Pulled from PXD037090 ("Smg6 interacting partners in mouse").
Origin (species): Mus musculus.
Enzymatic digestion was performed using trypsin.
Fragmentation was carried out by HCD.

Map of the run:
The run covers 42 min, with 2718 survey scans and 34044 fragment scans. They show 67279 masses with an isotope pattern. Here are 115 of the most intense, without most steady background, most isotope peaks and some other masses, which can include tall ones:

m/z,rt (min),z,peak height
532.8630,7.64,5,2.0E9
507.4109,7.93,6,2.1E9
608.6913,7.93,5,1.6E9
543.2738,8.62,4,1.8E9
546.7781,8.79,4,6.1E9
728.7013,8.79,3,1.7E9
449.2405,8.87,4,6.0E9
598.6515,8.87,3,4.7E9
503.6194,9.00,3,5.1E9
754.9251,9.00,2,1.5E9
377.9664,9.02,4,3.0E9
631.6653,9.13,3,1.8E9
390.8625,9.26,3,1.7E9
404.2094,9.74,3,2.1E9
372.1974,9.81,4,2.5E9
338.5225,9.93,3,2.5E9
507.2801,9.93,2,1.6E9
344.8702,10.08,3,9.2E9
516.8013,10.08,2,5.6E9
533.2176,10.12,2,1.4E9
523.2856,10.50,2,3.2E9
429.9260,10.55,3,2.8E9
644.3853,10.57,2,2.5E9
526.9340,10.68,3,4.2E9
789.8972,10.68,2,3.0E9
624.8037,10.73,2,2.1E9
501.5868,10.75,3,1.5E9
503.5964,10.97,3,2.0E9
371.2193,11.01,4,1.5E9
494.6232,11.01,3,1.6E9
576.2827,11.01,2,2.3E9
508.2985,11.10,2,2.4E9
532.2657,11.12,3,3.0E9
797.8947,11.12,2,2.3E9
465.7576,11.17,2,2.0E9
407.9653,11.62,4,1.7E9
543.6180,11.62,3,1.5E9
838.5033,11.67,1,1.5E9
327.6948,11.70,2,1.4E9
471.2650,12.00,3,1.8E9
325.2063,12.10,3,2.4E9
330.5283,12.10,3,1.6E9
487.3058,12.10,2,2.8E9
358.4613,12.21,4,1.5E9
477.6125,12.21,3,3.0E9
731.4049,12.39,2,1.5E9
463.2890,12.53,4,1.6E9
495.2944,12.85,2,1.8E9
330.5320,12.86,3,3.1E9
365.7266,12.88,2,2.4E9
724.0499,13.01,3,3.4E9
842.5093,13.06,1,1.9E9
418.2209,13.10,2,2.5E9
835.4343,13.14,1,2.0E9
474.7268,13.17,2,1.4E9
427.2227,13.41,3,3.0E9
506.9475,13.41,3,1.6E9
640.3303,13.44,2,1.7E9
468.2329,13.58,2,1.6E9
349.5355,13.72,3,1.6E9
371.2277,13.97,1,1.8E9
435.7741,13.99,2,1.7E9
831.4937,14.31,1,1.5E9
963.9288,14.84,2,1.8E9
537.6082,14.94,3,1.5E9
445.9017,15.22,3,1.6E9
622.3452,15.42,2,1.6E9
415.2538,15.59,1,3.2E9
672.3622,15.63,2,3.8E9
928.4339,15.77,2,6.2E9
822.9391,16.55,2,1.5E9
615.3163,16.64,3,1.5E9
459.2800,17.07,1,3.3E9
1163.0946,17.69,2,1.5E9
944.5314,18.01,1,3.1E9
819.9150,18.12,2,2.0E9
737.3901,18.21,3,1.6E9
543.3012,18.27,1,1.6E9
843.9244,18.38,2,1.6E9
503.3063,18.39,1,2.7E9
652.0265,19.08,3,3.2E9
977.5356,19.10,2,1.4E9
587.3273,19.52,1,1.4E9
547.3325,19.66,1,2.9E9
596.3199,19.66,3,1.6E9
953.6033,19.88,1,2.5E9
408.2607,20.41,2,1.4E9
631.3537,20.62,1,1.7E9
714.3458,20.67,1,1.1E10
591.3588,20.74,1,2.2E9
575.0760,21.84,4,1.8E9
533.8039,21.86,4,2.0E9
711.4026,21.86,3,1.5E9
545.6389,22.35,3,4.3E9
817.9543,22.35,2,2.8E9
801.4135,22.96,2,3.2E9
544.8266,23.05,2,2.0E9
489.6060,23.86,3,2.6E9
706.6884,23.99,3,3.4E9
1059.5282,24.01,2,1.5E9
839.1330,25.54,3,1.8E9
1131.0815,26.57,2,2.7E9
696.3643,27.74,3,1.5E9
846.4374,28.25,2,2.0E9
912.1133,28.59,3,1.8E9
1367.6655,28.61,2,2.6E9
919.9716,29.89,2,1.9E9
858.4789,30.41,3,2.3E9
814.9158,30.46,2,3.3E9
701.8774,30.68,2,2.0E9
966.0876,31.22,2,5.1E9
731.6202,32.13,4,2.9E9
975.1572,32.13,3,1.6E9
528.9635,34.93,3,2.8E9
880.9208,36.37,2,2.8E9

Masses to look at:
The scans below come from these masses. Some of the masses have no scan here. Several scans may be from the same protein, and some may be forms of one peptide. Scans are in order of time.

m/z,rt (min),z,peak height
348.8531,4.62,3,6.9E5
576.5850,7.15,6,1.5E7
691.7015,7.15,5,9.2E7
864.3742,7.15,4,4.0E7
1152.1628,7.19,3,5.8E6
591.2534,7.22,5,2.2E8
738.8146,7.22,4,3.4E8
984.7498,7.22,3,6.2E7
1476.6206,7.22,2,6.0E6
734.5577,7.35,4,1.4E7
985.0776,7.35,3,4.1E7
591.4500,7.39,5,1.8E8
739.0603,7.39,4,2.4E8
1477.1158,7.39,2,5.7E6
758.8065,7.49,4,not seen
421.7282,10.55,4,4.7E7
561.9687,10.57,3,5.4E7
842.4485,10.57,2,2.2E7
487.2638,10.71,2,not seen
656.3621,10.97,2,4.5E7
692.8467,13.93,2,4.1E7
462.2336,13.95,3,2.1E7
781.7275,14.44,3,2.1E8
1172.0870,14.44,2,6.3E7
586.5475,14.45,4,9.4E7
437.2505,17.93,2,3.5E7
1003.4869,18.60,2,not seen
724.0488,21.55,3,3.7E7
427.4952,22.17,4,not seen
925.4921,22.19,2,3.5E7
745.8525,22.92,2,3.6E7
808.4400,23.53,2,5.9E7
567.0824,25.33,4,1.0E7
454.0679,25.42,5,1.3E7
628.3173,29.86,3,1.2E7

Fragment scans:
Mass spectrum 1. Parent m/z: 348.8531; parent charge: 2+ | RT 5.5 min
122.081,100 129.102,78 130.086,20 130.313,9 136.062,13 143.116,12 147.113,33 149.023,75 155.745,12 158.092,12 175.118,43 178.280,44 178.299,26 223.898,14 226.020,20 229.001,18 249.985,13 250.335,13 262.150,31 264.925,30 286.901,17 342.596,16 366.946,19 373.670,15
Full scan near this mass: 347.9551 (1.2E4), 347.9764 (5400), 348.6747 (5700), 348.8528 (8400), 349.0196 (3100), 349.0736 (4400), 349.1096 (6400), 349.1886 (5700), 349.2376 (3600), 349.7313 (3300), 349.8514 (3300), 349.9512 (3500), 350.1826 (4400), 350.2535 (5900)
Annotation: no assignments
Plausible peptides: not identified

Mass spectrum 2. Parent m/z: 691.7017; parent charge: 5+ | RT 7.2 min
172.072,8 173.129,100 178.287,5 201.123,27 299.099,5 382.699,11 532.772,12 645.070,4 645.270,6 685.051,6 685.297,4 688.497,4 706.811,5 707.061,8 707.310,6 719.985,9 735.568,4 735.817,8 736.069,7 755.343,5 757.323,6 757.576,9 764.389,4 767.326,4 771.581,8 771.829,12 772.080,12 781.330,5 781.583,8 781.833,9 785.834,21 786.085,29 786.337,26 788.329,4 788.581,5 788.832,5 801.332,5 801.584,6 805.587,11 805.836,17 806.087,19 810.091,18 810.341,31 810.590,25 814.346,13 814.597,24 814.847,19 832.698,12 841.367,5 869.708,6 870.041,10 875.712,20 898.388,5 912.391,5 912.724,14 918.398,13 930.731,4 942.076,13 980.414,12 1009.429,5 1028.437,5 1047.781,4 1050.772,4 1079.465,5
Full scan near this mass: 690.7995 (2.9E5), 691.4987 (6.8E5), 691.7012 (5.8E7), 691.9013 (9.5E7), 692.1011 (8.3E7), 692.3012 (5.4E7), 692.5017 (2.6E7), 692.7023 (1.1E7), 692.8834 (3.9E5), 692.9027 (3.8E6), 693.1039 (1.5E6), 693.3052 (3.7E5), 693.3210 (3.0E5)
Annotation:
- 764.389: y7
- 382.699: y7²⁺
- 532.772: y10²⁺ +GKD
- 755.343: y14²⁺
- 841.367: y16²⁺ +GD
- 898.388: y17²⁺ +N
- 1079.465: y20²⁺ +PQH
- 719.985: y20³⁺
- 832.698: y23³⁺ +SNH
- 875.712: y24³⁺ +E
- 918.398: y25³⁺ +Q
- 942.076: y26³⁺ +A
- 980.414: y27³⁺ +D
- 1009.429: y28³⁺ +S
- 1028.437: y29³⁺ +G
- 201.123: b2 +SL
- 173.129: a2
Plausible peptides:
1. SLNGGSDAQESNHPQHNGDSNEDGKDSREASSK | 90%
From: PC4 and SFRS1-interacting protein (Psip1, Q99JF8)

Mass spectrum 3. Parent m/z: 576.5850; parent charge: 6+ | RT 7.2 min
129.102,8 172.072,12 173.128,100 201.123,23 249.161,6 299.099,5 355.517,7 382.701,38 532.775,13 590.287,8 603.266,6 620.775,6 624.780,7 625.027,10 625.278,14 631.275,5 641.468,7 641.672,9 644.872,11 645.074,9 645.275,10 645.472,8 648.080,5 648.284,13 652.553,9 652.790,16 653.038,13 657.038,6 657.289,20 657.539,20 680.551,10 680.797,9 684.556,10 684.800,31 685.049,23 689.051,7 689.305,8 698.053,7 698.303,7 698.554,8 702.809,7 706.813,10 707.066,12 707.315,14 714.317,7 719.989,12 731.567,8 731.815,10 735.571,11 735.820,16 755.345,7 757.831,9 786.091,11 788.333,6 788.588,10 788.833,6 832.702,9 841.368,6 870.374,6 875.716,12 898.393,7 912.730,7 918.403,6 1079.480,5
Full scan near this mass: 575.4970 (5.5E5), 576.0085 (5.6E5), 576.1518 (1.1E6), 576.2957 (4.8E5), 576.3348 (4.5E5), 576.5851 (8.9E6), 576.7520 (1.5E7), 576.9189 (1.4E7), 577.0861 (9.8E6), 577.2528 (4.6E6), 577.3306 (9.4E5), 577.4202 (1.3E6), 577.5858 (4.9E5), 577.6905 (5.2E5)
The same neutral mass as scan 2, at another charge and at about the same time. Shared peaks include that scan's y14²⁺, y16²⁺, y17²⁺, y20²⁺, y20³⁺, y23³⁺, y24³⁺ and y25³⁺.
Annotation:
- 382.701: y7²⁺
- 532.775: y10²⁺ +GKD
- 355.517: y10³⁺
- 590.287: y11²⁺ +D
- 755.345: y14²⁺ +SNE
- 841.368: y16²⁺ +GD
- 898.393: y17²⁺ +N
- 1079.480: y20²⁺ +PQH
- 719.989: y20³⁺
- 832.702: y23³⁺ +SNH
- 875.716: y24³⁺ +E
- 918.403: y25³⁺ +Q
- 201.123: b2 +SL
- 631.275: b7
- 129.102: y1-H2O
- 173.128: a2
Plausible peptides:
1. SLNGGSDAQESNHPQHNGDSNEDGKDSREASSK | 90%
From: PC4 and SFRS1-interacting protein (Psip1, Q99JF8)

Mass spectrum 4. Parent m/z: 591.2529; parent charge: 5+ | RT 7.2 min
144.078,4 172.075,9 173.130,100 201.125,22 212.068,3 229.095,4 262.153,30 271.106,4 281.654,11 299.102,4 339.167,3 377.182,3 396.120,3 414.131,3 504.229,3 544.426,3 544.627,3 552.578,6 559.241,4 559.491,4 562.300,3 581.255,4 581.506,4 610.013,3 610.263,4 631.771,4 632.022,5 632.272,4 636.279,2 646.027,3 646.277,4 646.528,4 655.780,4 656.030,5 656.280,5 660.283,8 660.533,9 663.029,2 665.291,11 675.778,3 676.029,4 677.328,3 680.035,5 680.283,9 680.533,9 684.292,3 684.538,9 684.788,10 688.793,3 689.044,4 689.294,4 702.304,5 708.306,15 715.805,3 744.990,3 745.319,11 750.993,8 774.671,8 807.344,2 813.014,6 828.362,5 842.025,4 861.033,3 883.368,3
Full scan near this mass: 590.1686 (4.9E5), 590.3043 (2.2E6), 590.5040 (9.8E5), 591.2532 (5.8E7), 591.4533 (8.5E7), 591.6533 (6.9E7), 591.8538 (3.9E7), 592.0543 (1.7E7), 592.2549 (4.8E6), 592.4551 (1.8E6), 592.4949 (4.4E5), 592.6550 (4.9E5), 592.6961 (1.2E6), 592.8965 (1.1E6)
Relative to scan 3, the neutral mass is about 502.24 Da lighter. Recurring here: that scan's b2. Moved by the same mass, divided by the ion's charge: scan 3's y10²⁺ to 281.654 (y5²⁺ here), y11²⁺ to 339.167 (y6²⁺ here), y14²⁺ to 504.229 (y9²⁺ here), y20²⁺ to 828.362 (y15²⁺ here), y20³⁺ to 552.578 (y15³⁺ here).
Annotation:
- 262.153: y2 +SR
- 377.182: y3 +D
- 562.300: y5 +GK
- 281.654: y5²⁺
- 677.328: y6 +D
- 339.167: y6²⁺
- 504.229: y9²⁺ +SNE
- 715.805: y13²⁺
- 828.362: y15²⁺ +PQ
- 552.578: y15³⁺
- 636.279: y17³⁺ +NH
- 665.291: y18³⁺ +S
- 708.306: y19³⁺ +E
- 750.993: y20³⁺ +Q
- 774.671: y21³⁺ +A
- 813.014: y22³⁺ +D
- 842.025: y23³⁺ +S
- 861.033: y24³⁺ +G
- 201.125: b2 +SL
- 689.294: b14-NH3²⁺
- 173.130: a2
- 144.078: NG-CO internal
- 172.075: NG internal
- 229.095: NGG internal
Plausible peptides:
1. SLNGGSDAQESNHPQHNGDSNEDGKDSR | 99%
From: PC4 and SFRS1-interacting protein (Psip1, Q99JF8)

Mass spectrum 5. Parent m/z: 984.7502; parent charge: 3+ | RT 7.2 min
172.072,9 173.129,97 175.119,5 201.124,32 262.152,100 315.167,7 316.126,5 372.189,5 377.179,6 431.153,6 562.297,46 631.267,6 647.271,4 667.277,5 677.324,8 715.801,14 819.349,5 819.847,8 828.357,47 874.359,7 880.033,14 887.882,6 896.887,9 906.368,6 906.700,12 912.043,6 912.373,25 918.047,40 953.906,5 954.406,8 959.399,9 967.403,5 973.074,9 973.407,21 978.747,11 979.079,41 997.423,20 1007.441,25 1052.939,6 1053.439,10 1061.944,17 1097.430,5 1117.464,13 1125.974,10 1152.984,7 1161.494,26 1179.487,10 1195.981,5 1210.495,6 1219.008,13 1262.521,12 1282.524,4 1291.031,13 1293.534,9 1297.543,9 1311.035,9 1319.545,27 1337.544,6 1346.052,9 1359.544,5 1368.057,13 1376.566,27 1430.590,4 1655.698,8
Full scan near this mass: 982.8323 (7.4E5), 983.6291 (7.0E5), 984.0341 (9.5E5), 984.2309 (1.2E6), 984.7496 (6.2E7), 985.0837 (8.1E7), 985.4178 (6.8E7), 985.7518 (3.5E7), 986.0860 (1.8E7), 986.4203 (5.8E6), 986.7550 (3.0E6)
Same neutral mass as scan 4, at another charge and at about the same time. Shared peaks include that scan's b2, y2, y3, y5, y6, y13²⁺ and y15²⁺.
Annotation:
- 175.119: y1 +R
- 262.152: y2 +S
- 377.179: y3 +D
- 562.297: y5 +GK
- 677.324: y6 +D
- 1007.441: y9 +SNE
- 1179.487: y11 +GD
- 1293.534: y12 +N
- 647.271: y12²⁺
- 1430.590: y13 +H
- 715.801: y13²⁺
- 1655.698: y15 +PQ
- 828.357: y15²⁺
- 896.887: y16²⁺ +H
- 953.906: y17²⁺ +N
- 997.423: y18²⁺ +S
- 1061.944: y19²⁺ +E
- 1125.974: y20²⁺ +Q
- 1161.494: y21²⁺ +A
- 1219.008: y22²⁺ +D
- 1262.521: y23²⁺ +S
- 1291.031: y24²⁺ +G
- 1319.545: y25²⁺ +G
- 880.033: y25³⁺
- 1376.566: y26²⁺ +N
- 918.047: y26³⁺
- 201.124: b2 +SL
- 315.167: b3 +N
- 372.189: b4 +G
- 631.267: b7 +GSD
- 1297.543: b13
- 973.407: b19²⁺
- 1195.981: b23²⁺
- 1346.052: b26²⁺ +GKD
- 819.349: y15-H2O²⁺
- 819.847: y15-NH3²⁺
- 887.882: y16-H2O²⁺
- 1052.939: y19-H2O²⁺
- 1053.439: y19-NH3²⁺
- 1117.464: y20-NH3²⁺
- 1152.984: y21-NH3²⁺
- 1210.495: y22-NH3²⁺
- 1282.524: y24-NH3²⁺
- 1311.035: y25-NH3²⁺
- 1368.057: y26-NH3²⁺
- 1337.544: b26-NH3²⁺
- 173.129: a2
- 978.747: prec-H2O³⁺
- 979.079: prec-NH3³⁺
- 172.072: NG internal
- 316.126: NGGS internal
- 954.406: y17²⁺ M+1
Plausible peptides:
1. SLNGGSDAQESNHPQHNGDSNEDGKDSR | 99%
From: PC4 and SFRS1-interacting protein (Psip1, Q99JF8)

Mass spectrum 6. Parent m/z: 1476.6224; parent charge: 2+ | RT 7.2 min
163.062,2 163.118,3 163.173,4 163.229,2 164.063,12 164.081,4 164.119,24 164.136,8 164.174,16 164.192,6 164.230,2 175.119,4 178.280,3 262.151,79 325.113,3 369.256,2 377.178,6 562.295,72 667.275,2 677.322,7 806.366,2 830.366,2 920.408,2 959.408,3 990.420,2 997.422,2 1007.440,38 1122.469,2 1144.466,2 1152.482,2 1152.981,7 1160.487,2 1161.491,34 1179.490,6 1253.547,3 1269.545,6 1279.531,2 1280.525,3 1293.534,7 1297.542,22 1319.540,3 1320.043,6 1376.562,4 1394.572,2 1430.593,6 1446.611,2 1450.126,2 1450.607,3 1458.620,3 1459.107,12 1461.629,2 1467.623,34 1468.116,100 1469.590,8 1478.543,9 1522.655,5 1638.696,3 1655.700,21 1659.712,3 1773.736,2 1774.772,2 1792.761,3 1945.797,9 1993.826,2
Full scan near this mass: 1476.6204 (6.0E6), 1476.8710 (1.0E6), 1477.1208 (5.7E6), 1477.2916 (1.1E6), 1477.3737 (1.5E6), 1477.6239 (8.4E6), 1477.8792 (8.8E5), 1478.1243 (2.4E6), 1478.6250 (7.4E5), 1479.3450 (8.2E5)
The same neutral mass as scan 5, in a different charge state and at about the same time. Shared peaks include that scan's y11, y12, y13, y15, y18²⁺, y21²⁺, y25²⁺ and y26²⁺.
Annotation:
- 175.119: y1 +R
- 262.151: y2 +S
- 377.178: y3 +D
- 562.295: y5 +GK
- 677.322: y6 +D
- 806.366: y7 +E
- 920.408: y8 +N
- 1007.440: y9 +S
- 1122.469: y10 +D
- 1179.490: y11 +G
- 1293.534: y12 +N
- 1430.593: y13 +H
- 1655.700: y15 +PQ
- 1792.761: y16 +H
- 1993.826: y18 +SN
- 997.422: y18²⁺
- 1161.491: y21²⁺ +AQE
- 1319.540: y25²⁺
- 1376.562: y26²⁺ +N
- 830.366: b9
- 959.408: b10 +E
- 1160.487: b12 +SN
- 1297.542: b13 +H
- 1522.655: b15 +PQ
- 1659.712: b16 +H
- 1945.797: b19 +NGD
- 990.420: y9-NH3
- 1152.482: y21-H2O²⁺
- 1152.981: y21-NH3²⁺
- 1279.531: b13-H2O
- 1280.525: b13-NH3
- 1269.545: a13
- 1467.623: prec-H2O²⁺
- 1468.116: prec-NH3²⁺
- 1320.043: y25²⁺ M+1
Plausible peptides:
1. SLNGGSDAQESNHPQHNGDSNEDGKDSR | 99%
From: PC4 and SFRS1-interacting protein (Psip1, Q99JF8)

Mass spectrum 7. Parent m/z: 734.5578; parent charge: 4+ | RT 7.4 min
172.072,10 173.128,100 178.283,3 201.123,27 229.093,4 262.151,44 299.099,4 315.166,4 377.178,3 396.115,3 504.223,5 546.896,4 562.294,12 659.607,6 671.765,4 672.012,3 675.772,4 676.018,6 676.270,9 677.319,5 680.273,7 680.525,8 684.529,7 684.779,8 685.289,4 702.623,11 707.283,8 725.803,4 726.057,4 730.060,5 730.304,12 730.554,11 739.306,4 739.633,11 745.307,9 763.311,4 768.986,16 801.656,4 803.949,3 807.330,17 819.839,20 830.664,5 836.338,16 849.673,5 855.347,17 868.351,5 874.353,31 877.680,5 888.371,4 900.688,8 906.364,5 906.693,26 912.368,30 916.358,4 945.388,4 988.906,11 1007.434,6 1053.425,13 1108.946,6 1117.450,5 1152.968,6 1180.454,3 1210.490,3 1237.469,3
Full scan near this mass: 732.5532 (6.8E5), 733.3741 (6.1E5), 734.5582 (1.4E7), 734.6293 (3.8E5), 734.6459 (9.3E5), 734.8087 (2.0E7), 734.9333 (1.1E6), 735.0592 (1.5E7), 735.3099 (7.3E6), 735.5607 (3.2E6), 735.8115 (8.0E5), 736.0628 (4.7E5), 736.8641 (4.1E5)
Against scan 4, the neutral mass is about 17.03 Da lighter. Recurring here: scan 4's b2, y2, y3, y5, y6 and y9²⁺. Shifted by that mass, divided by the ion's charge: that scan's y13²⁺ to 707.283, y15²⁺ to 819.839, y15³⁺ to 546.896, y18³⁺ to 659.607, y19³⁺ to 702.623.
Annotation:
- 262.151: y2 +SR
- 377.178: y3 +D
- 562.294: y5 +GK
- 677.319: y6 +D
- 1007.434: y9 +SNE
- 504.223: y9²⁺
- 707.283: y13²⁺
- 819.839: y15²⁺ +PQ
- 546.896: y15³⁺
- 888.371: y16²⁺ +H
- 945.388: y17²⁺ +N
- 988.906: y18²⁺ +S
- 659.607: y18³⁺
- 1053.425: y19²⁺ +E
- 702.623: y19³⁺
- 1117.450: y20²⁺ +Q
- 745.307: y20³⁺
- 1152.968: y21²⁺ +A
- 768.986: y21³⁺
- 1210.490: y22²⁺ +D
- 807.330: y22³⁺
- 836.338: y23³⁺ +S
- 855.347: y24³⁺ +G
- 874.353: y25³⁺ +G
- 912.368: y26³⁺ +N
- 684.529: y26⁴⁺
- 201.123: b2 +SL
- 315.166: b3 +N
- 1108.946: y20-NH3²⁺
- 173.128: a2
- 730.060: prec-H2O⁴⁺
- 730.304: prec-NH3⁴⁺
- 172.072: NG internal
- 229.093: NGG internal
- 684.779: y26⁴⁺ M+1
- 730.554: prec-NH3⁴⁺ M+1
Plausible peptides:
1. SLNGGSDAQESNHPQHN[-17.0265]GDSNEDGKDSR | 65%
From: PC4 and SFRS1-interacting protein (Psip1, Q99JF8), if the peptide is right

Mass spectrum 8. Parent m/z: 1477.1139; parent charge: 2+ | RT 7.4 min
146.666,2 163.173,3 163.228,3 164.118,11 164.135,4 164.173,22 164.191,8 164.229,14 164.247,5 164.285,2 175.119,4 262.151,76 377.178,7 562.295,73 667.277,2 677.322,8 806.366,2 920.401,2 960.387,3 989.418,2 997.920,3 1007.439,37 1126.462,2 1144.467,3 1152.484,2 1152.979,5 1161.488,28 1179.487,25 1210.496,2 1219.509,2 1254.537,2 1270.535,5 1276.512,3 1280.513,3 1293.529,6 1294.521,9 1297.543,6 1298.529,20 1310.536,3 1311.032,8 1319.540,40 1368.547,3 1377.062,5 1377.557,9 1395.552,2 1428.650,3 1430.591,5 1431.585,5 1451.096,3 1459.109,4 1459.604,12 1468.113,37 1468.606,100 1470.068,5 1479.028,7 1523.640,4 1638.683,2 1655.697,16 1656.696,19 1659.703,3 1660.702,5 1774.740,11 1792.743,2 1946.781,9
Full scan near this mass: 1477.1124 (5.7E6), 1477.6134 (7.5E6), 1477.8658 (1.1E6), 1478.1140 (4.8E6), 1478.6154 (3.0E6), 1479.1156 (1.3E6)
Against scan 6, the neutral mass is about 0.98 Da heavier. Recurring here: scan 6's y8, y9, y11, y12, y13, y15, y16 and y25²⁺. Moved by the same mass: scan 6's b10 to 960.387, b13 to 1298.529, b15 to 1523.640, b16 to 1660.702, b19 to 1946.781.
Annotation:
- 175.119: y1 +R
- 262.151: y2 +S
- 377.178: y3 +D
- 562.295: y5 +GK
- 677.322: y6 +D
- 806.366: y7 +E
- 920.401: y8 +N
- 1007.439: y9 +S
- 1179.487: y11 +GD
- 1293.529: y12 +N
- 1430.591: y13 +H
- 1655.697: y15 +PQ
- 1792.743: y16 +H
- 1319.540: y25²⁺
- 1377.062: y26²⁺ +N[+0.9840]
- 960.387: b10
- 1298.529: b13 +SNH
- 1523.640: b15 +PQ
- 1660.702: b16 +H
- 1774.740: b17 +N
- 1946.781: b19 +GD
- 989.418: y9-H2O
- 1276.512: y12-NH3
- 1638.683: y15-NH3
- 1152.484: y21-H2O²⁺
- 1152.979: y21-NH3²⁺
- 1210.496: y22-NH3²⁺
- 1310.536: y25-H2O²⁺
- 1311.032: y25-NH3²⁺
- 1368.547: y26-NH3²⁺
- 1280.513: b13-H2O
- 1377.557: b14-H2O
- 1270.535: a13
- 1468.113: prec-H2O²⁺
- 1468.606: prec-NH3²⁺
- 1431.585: y13 M+1
- 1656.696: y15 M+1
Plausible peptides:
1. SLN[+0.9840]GGSDAQESNHPQHNGDSNEDGKDSR | 95%
From: PC4 and SFRS1-interacting protein (Psip1, Q99JF8)

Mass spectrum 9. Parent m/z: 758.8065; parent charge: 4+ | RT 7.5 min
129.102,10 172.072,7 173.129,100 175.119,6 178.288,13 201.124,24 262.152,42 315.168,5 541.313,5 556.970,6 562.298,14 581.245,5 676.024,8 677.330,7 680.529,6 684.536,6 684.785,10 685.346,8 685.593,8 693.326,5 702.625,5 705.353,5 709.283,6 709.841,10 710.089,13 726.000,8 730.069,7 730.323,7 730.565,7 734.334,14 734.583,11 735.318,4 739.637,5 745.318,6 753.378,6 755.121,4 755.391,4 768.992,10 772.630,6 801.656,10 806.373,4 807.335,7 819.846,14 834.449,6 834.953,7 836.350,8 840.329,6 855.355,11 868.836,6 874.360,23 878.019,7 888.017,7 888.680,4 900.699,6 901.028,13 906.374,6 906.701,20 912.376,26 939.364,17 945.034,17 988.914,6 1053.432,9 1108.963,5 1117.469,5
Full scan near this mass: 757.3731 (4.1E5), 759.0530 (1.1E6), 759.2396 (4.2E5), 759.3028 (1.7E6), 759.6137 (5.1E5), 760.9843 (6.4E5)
Compared with scan 6, the neutral mass is about 79.97 Da heavier. Shared peaks include scan 6's y1, y2, y5, y6 and y7.
Annotation:
- 175.119: y1 +R
- 262.152: y2 +S
- 562.298: y5 +GKD
- 677.330: y6 +D
- 806.373: y7 +E
- 906.701: y25³⁺
- 201.124: b2 +SL
- 315.168: b3 +N
- 581.245: y11-H3PO4²⁺
- 173.129: a2
Plausible peptides:
1. SLNGGSDAQESNHPQHNGDS[+79.9663]NEDGKDSR | 55%
2. SLNGGSDAQES[+79.9663]NHPQHNGDSNEDGKDSR | 10%
3. SLNGGS[+79.9663]DAQESNHPQHNGDSNEDGKDSR | 10%
From: PC4 and SFRS1-interacting protein (Psip1, Q99JF8), if the peptide is right

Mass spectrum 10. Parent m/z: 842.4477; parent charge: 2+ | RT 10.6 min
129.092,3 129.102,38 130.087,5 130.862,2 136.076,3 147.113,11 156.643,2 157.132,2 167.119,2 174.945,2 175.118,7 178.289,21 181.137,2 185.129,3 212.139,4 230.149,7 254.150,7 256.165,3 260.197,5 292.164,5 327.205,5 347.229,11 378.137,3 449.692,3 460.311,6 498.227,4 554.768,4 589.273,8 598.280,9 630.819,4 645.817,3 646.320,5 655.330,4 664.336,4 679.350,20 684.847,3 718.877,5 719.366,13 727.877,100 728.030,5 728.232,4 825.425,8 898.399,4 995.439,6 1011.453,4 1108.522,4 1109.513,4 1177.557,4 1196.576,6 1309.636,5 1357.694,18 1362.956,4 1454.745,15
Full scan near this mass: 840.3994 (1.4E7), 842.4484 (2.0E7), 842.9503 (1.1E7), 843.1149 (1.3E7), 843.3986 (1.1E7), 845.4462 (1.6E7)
Annotation:
- 147.113: y1 +K
- 260.197: y2 +L
- 347.229: y3 +S
- 460.311: y4 +I
- 630.819: y11²⁺
- 1357.694: y12 +P
- 679.350: y12²⁺
- 1454.745: y13 +P
- 727.877: y13²⁺
- 230.149: b2 +TK
- 327.205: b3 +P
- 129.102: y1-H2O
- 130.087: y1-NH3
- 718.877: y13-H2O²⁺
- 719.366: y13-NH3²⁺
- 212.139: b2-H2O
Plausible peptides:
1. TKPPGEEREAEISLK | 99%
From: PC4 and SFRS1-interacting protein (Psip1, Q99JF8)

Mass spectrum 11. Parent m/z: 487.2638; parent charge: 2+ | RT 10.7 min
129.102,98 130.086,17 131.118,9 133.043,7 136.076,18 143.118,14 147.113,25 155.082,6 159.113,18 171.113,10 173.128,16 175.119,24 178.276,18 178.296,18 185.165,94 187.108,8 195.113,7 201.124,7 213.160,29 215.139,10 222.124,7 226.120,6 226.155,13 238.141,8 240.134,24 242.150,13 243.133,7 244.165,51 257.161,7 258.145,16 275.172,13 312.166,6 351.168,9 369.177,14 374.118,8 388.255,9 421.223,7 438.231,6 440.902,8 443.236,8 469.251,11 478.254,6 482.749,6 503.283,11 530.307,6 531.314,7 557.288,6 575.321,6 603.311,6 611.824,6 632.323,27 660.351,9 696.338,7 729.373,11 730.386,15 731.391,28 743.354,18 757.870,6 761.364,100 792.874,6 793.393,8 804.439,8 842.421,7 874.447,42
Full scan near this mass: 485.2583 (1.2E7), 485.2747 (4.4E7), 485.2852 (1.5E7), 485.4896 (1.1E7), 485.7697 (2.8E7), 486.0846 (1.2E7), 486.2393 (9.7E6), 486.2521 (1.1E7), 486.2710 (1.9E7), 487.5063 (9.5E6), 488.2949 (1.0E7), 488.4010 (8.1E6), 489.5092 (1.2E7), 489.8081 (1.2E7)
Annotation:
- 147.113: y1 +K
- 275.172: y2 +Q
- 388.255: y3 +L
- 503.283: y4 +D
- 632.323: y5 +E
- 761.364: y6 +E
- 874.447: y7 +L
- 213.160: b2 +VL
- 129.102: y1-H2O
- 130.086: y1-NH3
- 257.161: y2-H2O
- 258.145: y2-NH3
- 743.354: y6-H2O
- 185.165: a2
- 478.254: prec-H2O²⁺
- 374.118: EED internal
Plausible peptides:
1. VLEEDLQK | 99%
From: 8-oxo-dGDP phosphatase NUDT18 (Nudt18, Q3U2V3)

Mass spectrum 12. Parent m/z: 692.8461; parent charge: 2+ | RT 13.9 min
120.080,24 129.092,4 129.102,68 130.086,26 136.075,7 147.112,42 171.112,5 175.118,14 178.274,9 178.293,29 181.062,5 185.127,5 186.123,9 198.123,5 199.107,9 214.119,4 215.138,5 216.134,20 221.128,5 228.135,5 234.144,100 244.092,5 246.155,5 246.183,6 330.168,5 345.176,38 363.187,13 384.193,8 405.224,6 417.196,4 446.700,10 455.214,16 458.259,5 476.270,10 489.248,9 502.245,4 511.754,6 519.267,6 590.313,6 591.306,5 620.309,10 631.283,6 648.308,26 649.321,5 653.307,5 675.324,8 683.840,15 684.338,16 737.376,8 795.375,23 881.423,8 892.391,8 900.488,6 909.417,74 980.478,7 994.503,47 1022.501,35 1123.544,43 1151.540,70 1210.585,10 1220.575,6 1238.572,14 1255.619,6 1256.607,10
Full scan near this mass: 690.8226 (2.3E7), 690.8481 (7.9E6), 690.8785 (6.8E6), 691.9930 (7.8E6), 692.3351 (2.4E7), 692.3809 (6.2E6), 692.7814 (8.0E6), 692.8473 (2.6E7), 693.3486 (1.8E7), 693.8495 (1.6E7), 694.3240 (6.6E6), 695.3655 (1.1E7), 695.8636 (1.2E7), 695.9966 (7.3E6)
Annotation:
- 147.112: y1 +K
- 234.144: y2 +S
- 363.187: y3 +E
- 476.270: y4 +L
- 590.313: y5 +N
- 737.376: y6 +F
- 405.224: b3 +FTR
- 519.267: b4 +N
- 648.308: b5 +E
- 795.375: b6 +F
- 909.417: b7 +N
- 455.214: b7²⁺
- 1022.501: b8 +L
- 511.754: b8²⁺
- 1151.540: b9 +E
- 1238.572: b10 +S
- 129.102: y1-H2O
- 130.086: y1-NH3
- 216.134: y2-H2O
- 345.176: y3-H2O
- 458.259: y4-H2O
- 502.245: b4-NH3
- 631.283: b5-NH3
- 892.391: b7-NH3
- 446.700: b7-NH3²⁺
- 1220.575: b10-H2O
- 221.128: a2
- 620.309: a5
- 881.423: a7
- 994.503: a8
- 1123.544: a9
- 1210.585: a10
- 683.840: prec-H2O²⁺
- 684.338: prec-NH3²⁺
- 228.135: NL internal
- 244.092: NE internal
- 120.080: immonium F
Plausible peptides:
1. FTRNEFNLESK | 99%
From: Ras-related protein Rab-11B (Rab11b, P46638) (or a close relative)

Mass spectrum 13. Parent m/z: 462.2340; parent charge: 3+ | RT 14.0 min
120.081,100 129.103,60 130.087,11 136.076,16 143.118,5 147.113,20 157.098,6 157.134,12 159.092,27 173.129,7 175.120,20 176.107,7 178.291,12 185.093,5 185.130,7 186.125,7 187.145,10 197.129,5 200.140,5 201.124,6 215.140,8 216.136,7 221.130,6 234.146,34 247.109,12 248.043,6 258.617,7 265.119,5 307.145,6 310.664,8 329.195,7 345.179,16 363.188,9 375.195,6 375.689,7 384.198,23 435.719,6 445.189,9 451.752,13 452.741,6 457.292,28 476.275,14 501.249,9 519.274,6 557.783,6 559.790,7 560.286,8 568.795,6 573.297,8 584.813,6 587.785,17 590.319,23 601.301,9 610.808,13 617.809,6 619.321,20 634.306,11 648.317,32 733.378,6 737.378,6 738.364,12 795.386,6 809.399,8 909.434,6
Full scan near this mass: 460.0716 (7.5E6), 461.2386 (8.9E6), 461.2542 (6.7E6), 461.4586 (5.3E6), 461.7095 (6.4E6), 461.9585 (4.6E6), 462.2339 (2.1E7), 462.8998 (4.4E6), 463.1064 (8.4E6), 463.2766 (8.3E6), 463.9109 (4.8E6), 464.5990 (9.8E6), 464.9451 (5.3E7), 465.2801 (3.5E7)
The same neutral mass as scan 12, in a different charge state and at about the same time. Shared peaks include scan 12's b6, b7, y1, y2, y3, y4, y5 and y6.
Annotation:
- 147.113: y1 +K
- 234.146: y2 +S
- 363.188: y3 +E
- 476.275: y4 +L
- 590.319: y5 +N
- 737.378: y6 +F
- 568.795: y9²⁺ +RNE
- 619.321: y10²⁺ +T
- 519.274: b4
- 648.317: b5 +E
- 795.386: b6 +F
- 909.434: b7 +N
- 129.103: y1-H2O
- 130.087: y1-NH3
- 216.136: y2-H2O
- 345.179: y3-H2O
- 573.297: y5-NH3
- 559.790: y9-H2O²⁺
- 560.286: y9-NH3²⁺
- 610.808: y10-NH3²⁺
- 501.249: b4-H2O
- 221.130: a2
- 120.081: immonium F
Plausible peptides:
1. FTRNEFNLESK | 99%
From: Ras-related protein Rab-11B (Rab11b, P46638) (or a close relative)

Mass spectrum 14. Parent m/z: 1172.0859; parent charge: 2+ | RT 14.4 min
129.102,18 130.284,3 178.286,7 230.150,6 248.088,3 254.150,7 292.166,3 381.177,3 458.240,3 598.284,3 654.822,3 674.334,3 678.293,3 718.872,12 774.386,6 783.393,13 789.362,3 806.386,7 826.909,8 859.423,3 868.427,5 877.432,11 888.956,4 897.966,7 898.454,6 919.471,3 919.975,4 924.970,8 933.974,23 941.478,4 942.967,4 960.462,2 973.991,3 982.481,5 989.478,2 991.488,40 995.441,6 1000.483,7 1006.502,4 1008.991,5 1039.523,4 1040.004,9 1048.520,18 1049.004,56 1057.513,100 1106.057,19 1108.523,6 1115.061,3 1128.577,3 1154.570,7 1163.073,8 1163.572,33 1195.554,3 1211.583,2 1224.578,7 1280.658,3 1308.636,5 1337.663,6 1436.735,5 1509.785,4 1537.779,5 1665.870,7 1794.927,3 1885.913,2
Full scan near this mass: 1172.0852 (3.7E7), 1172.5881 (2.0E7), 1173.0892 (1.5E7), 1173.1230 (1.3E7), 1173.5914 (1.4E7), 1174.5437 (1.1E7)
Against scan 10, the neutral mass is about 659.28 Da heavier. Shared peaks include scan 10's b2. Shifted by that mass, divided by the ion's charge: that scan's y1 to 806.386 (y7 here), y2 to 919.471 (y8 here), y3 to 1006.502 (y9 here), y11²⁺ to 960.462 (y17²⁺ here), y12²⁺ to 1008.991 (y18²⁺ here).
Annotation:
- 248.088: y2 +DN
- 678.293: y6
- 806.386: y7 +K
- 919.471: y8 +L
- 1006.502: y9 +S
- 960.462: y17²⁺
- 1008.991: y18²⁺ +P
- 1057.513: y19²⁺ +P
- 230.150: b2 +TK
- 1224.578: b11
- 1337.663: b12 +I
- 1537.779: b14 +SL
- 1665.870: b15 +K
- 1794.927: b16 +E
- 897.966: b16²⁺
- 941.478: b17²⁺ +S
- 1106.057: b20²⁺ +TLD
- 789.362: y7-NH3
- 989.478: y9-NH3
- 1000.483: y18-NH3²⁺
- 1049.004: y19-NH3²⁺
- 888.956: b16-H2O²⁺
- 1509.785: a14
- 1163.073: prec-H2O²⁺
- 1163.572: prec-NH3²⁺
- 381.177: PPGE internal
Plausible peptides:
1. TKPPGEEREAEISLKESTLDN | 99%
From: PC4 and SFRS1-interacting protein (Psip1, Q99JF8)

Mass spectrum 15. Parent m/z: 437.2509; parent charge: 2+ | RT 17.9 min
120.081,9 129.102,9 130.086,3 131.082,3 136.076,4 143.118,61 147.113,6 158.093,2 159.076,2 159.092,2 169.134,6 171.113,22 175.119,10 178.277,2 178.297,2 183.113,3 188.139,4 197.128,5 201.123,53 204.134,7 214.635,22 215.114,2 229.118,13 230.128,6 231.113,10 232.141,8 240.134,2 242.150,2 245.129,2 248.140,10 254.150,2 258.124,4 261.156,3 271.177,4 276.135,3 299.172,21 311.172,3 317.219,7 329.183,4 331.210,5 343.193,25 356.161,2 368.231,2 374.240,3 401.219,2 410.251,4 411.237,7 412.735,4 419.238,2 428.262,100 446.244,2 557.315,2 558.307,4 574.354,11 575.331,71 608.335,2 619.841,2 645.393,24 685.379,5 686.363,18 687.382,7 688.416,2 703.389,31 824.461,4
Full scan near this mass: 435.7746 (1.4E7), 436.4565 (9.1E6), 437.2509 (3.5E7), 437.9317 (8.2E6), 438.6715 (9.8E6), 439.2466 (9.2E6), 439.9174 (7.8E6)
Annotation:
- 175.119: y1 +R
- 232.141: y2 +G
- 331.210: y3 +V
- 428.262: y4 +P
- 214.635: y4²⁺
- 575.331: y5 +F
- 688.416: y6 +I
- 299.172: b4
- 446.244: b5 +F
- 215.114: y2-NH3
- 410.251: y4-H2O
- 411.237: y4-NH3
- 558.307: y5-NH3
- 158.093: a3
- 271.177: a4
- 254.150: PVG internal
- 401.219: FPVG internal
- 120.081: immonium F
Plausible peptides:
1. AGGIFPVGR | 75%

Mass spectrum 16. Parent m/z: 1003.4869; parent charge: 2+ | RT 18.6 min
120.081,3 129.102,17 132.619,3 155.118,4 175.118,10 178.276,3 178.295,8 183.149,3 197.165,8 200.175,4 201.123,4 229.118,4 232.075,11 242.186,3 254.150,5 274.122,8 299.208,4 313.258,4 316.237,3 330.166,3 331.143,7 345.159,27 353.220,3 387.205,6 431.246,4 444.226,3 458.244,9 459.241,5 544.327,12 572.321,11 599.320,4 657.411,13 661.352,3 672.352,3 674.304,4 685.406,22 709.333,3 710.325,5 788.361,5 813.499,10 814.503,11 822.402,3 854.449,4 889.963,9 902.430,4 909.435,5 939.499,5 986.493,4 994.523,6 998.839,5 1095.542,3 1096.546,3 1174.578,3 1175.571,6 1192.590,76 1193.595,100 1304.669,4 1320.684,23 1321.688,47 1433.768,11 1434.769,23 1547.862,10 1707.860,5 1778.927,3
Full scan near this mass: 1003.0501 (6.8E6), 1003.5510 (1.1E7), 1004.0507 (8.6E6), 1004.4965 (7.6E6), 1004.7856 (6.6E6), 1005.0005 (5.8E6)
Annotation: no assignments
Plausible peptides: not identified
Several fragments fit a peptide of similar m/z: KVAC[+57.0215]LIKPSVSISFNGER/2 at m/z 1003.05, with y1 175.118, b3 299.208, b4 459.241, b5 572.321, b6 685.406, b7 813.499, y10 1095.542, y11 1192.590, y12 1320.684, y13 1433.768

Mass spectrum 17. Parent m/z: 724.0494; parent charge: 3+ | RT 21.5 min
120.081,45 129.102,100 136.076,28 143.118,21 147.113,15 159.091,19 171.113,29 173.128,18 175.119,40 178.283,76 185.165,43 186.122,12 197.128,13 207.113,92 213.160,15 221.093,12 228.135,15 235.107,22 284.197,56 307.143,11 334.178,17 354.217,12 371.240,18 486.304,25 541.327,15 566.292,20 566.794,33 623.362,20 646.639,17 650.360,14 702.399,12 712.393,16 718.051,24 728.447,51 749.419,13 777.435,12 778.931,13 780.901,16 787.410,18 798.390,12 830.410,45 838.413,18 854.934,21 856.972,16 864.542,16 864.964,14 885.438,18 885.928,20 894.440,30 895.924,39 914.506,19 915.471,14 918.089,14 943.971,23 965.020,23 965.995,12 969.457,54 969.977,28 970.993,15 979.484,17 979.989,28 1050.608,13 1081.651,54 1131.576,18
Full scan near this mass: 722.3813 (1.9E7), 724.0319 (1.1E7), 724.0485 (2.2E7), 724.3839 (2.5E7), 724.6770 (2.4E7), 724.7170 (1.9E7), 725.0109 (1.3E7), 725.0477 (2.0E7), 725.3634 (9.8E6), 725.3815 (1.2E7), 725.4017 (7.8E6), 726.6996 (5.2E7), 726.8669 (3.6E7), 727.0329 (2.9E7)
Annotation:
- 175.119: y1 +R
- 371.240: y3 +PV
- 186.122: y3²⁺
- 728.447: y6 +PLF
- 1081.651: y10
- 541.327: y10²⁺
- 830.410: y15²⁺
- 894.440: y16²⁺ +Q
- 943.971: y17²⁺ +V
- 171.113: b2 +GL
- 284.197: b3 +L
- 354.217: y3-NH3
- 885.438: y16-H2O²⁺
- 885.928: y16-NH3²⁺
- 143.118: a2
- 718.051: prec-H2O³⁺
- 486.304: KPLF internal
- 120.081: immonium F
Plausible peptides:
1. GLLVQSC[+57.0215]DSEPAGKPLFPVR | 90%
From: 8-oxo-dGDP phosphatase NUDT18 (Nudt18, Q3U2V3)

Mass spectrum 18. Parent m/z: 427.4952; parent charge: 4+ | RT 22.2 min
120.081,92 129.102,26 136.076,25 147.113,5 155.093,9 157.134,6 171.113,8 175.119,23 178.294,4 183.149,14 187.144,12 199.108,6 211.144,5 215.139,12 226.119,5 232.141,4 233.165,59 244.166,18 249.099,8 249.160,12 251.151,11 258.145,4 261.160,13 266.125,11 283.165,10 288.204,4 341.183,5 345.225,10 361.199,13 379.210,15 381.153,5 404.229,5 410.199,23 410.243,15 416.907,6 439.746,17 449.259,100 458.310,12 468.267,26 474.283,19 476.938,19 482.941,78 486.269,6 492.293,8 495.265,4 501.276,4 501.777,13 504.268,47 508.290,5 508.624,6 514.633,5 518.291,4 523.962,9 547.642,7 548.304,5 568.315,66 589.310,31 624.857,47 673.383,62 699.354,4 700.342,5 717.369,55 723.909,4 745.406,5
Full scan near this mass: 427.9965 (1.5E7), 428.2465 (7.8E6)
Annotation:
- 175.119: y1 +R
- 283.165: y4²⁺ +AYR
- 404.229: y6²⁺ +LE
- 439.746: y7²⁺ +A
- 504.268: y8²⁺ +E
- 568.315: y9²⁺ +K
- 379.210: y9³⁺
- 624.857: y10²⁺ +L
- 416.907: y10³⁺
- 673.383: y11²⁺ +P
- 449.259: y11³⁺
- 723.909: y12²⁺ +T
- 482.941: y12³⁺
- 261.160: b2 +FI
- 495.265: y8-H2O²⁺
- 233.165: a2
- 171.113: TP-CO internal
- 183.149: PL-CO internal
- 187.144: IT-CO internal
- 199.108: TP internal
- 211.144: PL internal
- 215.139: IT internal
- 258.145: KE internal
- 120.081: immonium F
- 136.076: immonium Y
Plausible peptides:
1. FITPLKEALEAYRR | 99%
From: DNA polymerase epsilon subunit 3 (Pole3, Q9JKP7)

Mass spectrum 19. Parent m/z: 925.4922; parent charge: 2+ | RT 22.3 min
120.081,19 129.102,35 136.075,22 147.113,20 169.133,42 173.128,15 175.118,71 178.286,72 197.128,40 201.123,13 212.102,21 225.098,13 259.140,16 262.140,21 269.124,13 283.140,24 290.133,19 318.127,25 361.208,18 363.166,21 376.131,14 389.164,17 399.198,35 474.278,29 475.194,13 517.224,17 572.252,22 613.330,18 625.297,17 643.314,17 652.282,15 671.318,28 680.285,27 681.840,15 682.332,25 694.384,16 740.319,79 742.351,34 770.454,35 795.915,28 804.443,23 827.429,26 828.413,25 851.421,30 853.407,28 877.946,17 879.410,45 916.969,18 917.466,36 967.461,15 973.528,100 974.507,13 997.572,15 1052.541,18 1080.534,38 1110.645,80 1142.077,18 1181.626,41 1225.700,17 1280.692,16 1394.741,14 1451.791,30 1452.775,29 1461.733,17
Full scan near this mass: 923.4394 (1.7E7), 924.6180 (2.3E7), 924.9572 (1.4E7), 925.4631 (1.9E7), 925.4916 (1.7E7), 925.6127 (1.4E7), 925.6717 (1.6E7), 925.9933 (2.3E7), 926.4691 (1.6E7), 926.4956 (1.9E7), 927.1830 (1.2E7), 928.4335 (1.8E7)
Annotation:
- 175.118: y1 +R
- 770.454: y7
- 997.572: y9 +NL
- 1110.645: y10 +L
- 1225.700: y11 +D
- 1451.791: y13 +PE
- 804.443: y14²⁺ +R
- 399.198: b3 +[+42.0106]-AER
- 625.297: b5 +PE
- 740.319: b6 +D
- 853.407: b7 +L
- 967.461: b8 +N
- 1080.534: b9 +L
- 681.840: b12²⁺ +PNA
- 1461.733: b13 +V
- 259.140: y2-NH3
- 1052.541: a9
- 916.969: prec-NH3²⁺
- 283.140: PNA internal
- 917.466: prec-NH3²⁺ M+1
Plausible peptides:
1. [+42.0106]-AERPEDLNLPNAVITR | 99%
From: DNA polymerase epsilon subunit 3 (Pole3, Q9JKP7)

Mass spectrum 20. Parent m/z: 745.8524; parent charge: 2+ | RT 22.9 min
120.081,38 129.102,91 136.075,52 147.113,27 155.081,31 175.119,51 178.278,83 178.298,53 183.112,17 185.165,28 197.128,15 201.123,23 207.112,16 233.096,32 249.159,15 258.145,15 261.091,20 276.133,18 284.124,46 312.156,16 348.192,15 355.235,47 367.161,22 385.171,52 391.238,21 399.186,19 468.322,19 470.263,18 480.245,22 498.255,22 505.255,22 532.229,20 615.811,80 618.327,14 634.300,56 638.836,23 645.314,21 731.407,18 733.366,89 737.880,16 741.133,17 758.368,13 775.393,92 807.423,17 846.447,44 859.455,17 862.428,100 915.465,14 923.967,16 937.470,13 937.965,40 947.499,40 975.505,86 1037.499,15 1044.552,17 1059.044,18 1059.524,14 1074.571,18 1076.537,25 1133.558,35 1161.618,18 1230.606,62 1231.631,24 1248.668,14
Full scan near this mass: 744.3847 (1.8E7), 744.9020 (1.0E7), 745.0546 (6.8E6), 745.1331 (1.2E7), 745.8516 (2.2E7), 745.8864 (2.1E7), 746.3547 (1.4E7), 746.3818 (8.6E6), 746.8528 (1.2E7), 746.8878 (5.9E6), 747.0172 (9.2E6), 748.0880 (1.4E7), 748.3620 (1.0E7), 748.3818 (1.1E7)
Annotation:
- 175.119: y1 +R
- 505.255: y4 +AMQ
- 634.300: y5 +E
- 733.366: y6 +V
- 846.447: y7 +I
- 947.499: y8 +T
- 1076.537: y9 +E
- 1133.558: y10 +G
- 1230.606: y11 +P
- 615.811: y11²⁺
- 261.091: b2 +ME
- 1059.524: y9-NH3
- 233.096: a2
- 284.124: EPG internal
- 385.171: PGET internal
- 498.255: PGETI internal
Plausible peptides:
1. MEPGETIVEAMQR | 99%
From: 8-oxo-dGDP phosphatase NUDT18 (Nudt18, Q3U2V3)

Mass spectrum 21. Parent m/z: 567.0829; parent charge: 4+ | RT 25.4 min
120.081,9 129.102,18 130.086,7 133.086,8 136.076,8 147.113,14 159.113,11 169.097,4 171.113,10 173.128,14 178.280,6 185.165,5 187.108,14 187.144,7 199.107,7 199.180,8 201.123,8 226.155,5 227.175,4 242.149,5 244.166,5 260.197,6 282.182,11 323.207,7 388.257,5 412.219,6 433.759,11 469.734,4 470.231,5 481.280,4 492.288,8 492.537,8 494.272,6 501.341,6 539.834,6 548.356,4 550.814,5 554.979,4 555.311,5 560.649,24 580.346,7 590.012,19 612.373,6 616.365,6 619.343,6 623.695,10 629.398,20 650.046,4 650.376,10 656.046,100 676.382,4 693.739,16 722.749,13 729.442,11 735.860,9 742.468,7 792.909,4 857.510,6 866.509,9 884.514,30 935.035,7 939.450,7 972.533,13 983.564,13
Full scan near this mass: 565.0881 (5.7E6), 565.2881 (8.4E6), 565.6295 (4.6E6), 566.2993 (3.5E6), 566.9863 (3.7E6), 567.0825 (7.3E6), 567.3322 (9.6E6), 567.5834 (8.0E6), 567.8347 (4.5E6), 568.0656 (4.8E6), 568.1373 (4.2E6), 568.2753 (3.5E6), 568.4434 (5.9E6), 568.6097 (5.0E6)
Annotation:
- 147.113: y1 +K
- 388.257: y4 +LGA
- 616.365: y6 +VE
- 866.509: y8 +HL
- 433.759: y8²⁺
- 539.834: y10²⁺ +VL
- 884.514: y16²⁺
- 590.012: y16³⁺
- 935.035: y17²⁺ +T
- 623.695: y17³⁺
- 983.564: y18²⁺ +P
- 656.046: y18³⁺
- 492.288: y18⁴⁺
- 693.739: y19³⁺ +L
- 722.749: y20³⁺ +S
- 187.108: b2 +VS
- 129.102: y1-H2O
- 130.086: y1-NH3
- 201.123: y2-NH3
- 169.097: b2-H2O
- 282.182: b3-H2O
- 159.113: a2
- 171.113: LG internal
- 199.107: PT internal
- 242.149: LGA internal
- 492.537: y18⁴⁺ M+1
Plausible peptides:
1. VSLPTPLRAHDVLHLVELGAK | 99%
From: 8-oxo-dGDP phosphatase NUDT18 (Nudt18, Q3U2V3)

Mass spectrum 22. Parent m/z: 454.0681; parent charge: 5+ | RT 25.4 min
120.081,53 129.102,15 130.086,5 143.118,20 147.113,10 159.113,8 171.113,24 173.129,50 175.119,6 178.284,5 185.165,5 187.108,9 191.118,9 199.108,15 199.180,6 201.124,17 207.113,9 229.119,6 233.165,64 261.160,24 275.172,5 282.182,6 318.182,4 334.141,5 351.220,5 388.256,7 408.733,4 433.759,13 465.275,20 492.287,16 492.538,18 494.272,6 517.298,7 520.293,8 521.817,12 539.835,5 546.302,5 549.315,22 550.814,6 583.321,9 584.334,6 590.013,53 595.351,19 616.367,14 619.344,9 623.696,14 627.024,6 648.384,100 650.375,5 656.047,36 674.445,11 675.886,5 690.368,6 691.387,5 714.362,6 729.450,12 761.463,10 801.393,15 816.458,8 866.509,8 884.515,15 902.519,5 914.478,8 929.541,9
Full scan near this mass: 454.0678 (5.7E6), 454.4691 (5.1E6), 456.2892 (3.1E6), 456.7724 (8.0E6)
Annotation:
- 147.113: y1 +K
- 275.172: y3 +GA
- 388.256: y4 +L
- 517.298: y5 +E
- 616.367: y6 +V
- 729.450: y7 +L
- 866.509: y8 +H
- 433.759: y8²⁺
- 539.835: y10²⁺ +VL
- 884.515: y16²⁺
- 590.013: y16³⁺
- 623.696: y17³⁺ +T
- 656.047: y18³⁺ +P
- 187.108: b2 +VS
- 595.351: b6
- 129.102: y1-H2O
- 130.086: y1-NH3
- 201.124: y2-NH3
- 282.182: b3-H2O
- 159.113: a2
- 690.368: PLRAHD internal
Plausible peptides:
1. VSLPTPLRAHDVLHLVELGAK isolated at M+1 | 99%
From: 8-oxo-dGDP phosphatase NUDT18 (Nudt18, Q3U2V3)

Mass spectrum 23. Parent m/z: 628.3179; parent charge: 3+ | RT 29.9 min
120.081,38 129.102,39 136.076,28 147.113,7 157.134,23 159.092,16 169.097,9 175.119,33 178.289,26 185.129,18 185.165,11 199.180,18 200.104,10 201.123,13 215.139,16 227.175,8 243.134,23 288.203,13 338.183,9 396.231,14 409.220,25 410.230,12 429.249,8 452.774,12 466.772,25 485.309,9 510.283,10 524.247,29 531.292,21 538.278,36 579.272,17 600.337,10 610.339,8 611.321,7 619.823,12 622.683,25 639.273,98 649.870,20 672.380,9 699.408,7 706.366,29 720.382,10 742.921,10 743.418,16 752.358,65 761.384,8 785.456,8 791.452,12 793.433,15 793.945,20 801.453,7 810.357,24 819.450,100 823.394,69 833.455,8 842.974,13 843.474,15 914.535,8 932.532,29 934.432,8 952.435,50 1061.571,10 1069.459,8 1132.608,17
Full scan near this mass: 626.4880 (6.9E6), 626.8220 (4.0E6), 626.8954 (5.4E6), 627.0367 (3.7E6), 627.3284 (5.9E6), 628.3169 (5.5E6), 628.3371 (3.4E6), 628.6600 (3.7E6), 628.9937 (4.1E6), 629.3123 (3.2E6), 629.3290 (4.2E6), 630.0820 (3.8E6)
Annotation:
- 175.119: y1 +R
- 579.272: y4 +PFC[+57.0215]
- 810.357: y7 +GSS
- 1069.459: y9 +C[+57.0215]V
- 185.129: b2 +AL
- 157.134: a2
- 120.081: immonium F
Plausible peptides:
1. ALTPAFLVC[+57.0215]VGSSPFC[+57.0215]R isolated at M+1 | 55%
From: Tetratricopeptide repeat protein 4 (Ttc4, Q8R3H9), if the peptide is right

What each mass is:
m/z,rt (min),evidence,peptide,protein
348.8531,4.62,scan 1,not assigned,-
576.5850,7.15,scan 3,SLNGGSDAQESNHPQHNGDSNEDGKDSREASSK,Psip1
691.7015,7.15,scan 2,SLNGGSDAQESNHPQHNGDSNEDGKDSREASSK,Psip1
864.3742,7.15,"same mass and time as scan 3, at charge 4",SLNGGSDAQESNHPQHNGDSNEDGKDSREASSK,Psip1
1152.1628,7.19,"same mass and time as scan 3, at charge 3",SLNGGSDAQESNHPQHNGDSNEDGKDSREASSK,Psip1
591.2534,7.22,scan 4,SLNGGSDAQESNHPQHNGDSNEDGKDSR,Psip1
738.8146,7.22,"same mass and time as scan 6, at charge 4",SLNGGSDAQESNHPQHNGDSNEDGKDSR,Psip1
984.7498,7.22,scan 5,SLNGGSDAQESNHPQHNGDSNEDGKDSR,Psip1
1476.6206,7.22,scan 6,SLNGGSDAQESNHPQHNGDSNEDGKDSR,Psip1
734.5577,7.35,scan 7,SLNGGSDAQESNHPQHN[-17.0265]GDSNEDGKDSR (uncertain),"Psip1, if the peptide is right"
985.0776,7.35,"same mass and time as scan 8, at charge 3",SLN[+0.9840]GGSDAQESNHPQHNGDSNEDGKDSR,Psip1
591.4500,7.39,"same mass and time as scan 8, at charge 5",SLN[+0.9840]GGSDAQESNHPQHNGDSNEDGKDSR,Psip1
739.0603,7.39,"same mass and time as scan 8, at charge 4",SLN[+0.9840]GGSDAQESNHPQHNGDSNEDGKDSR,Psip1
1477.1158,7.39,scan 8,SLN[+0.9840]GGSDAQESNHPQHNGDSNEDGKDSR,Psip1
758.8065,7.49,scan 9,SLNGGSDAQESNHPQHNGDS[+79.9663]NEDGKDSR (uncertain),"Psip1, if the peptide is right"
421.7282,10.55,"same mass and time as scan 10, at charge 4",TKPPGEEREAEISLK,Psip1
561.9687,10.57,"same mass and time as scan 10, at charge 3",TKPPGEEREAEISLK,Psip1
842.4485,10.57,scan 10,TKPPGEEREAEISLK,Psip1
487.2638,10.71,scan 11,VLEEDLQK,Nudt18
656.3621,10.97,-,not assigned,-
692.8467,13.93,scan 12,FTRNEFNLESK,Rab11b (or a close relative)
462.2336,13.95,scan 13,FTRNEFNLESK,Rab11b (or a close relative)
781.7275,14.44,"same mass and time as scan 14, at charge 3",TKPPGEEREAEISLKESTLDN,Psip1
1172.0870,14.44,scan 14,TKPPGEEREAEISLKESTLDN,Psip1
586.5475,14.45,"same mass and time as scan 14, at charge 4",TKPPGEEREAEISLKESTLDN,Psip1
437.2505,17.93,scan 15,AGGIFPVGR (uncertain),-
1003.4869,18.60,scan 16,not assigned,-
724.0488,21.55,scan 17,GLLVQSC[+57.0215]DSEPAGKPLFPVR,Nudt18
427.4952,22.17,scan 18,FITPLKEALEAYRR,Pole3
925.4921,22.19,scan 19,[+42.0106]-AERPEDLNLPNAVITR,Pole3
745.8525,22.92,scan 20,MEPGETIVEAMQR,Nudt18
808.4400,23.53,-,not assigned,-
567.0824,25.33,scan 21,VSLPTPLRAHDVLHLVELGAK,Nudt18
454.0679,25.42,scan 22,VSLPTPLRAHDVLHLVELGAK isolated at M+1,Nudt18
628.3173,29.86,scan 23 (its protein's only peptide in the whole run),ALTPAFLVC[+57.0215]VGSSPFC[+57.0215]R isolated at M+1 (uncertain),"Ttc4, if the peptide is right (rests on one peptide)"

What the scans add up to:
- Scans 2, 3, 4, 5, 6, 8, 10 and 14: 4 peptides of PC4 and SFRS1-interacting protein (Psip1, Q99JF8). These scans cover residues 475-528 of its 528 residues. Scans 7 and 9 may belong here too.
- Scans 11, 17, 20, 21 and 22: 4 peptides of 8-oxo-dGDP phosphatase NUDT18 (Nudt18, Q3U2V3). These scans cover residues 18-37, 78-90, 148-168 and 300-307 of its 323 residues.
- Scans 18 and 19: 2 peptides of DNA polymerase epsilon subunit 3 (Pole3, Q9JKP7). These scans cover residues 2-17 and 81-94 of its 145 residues.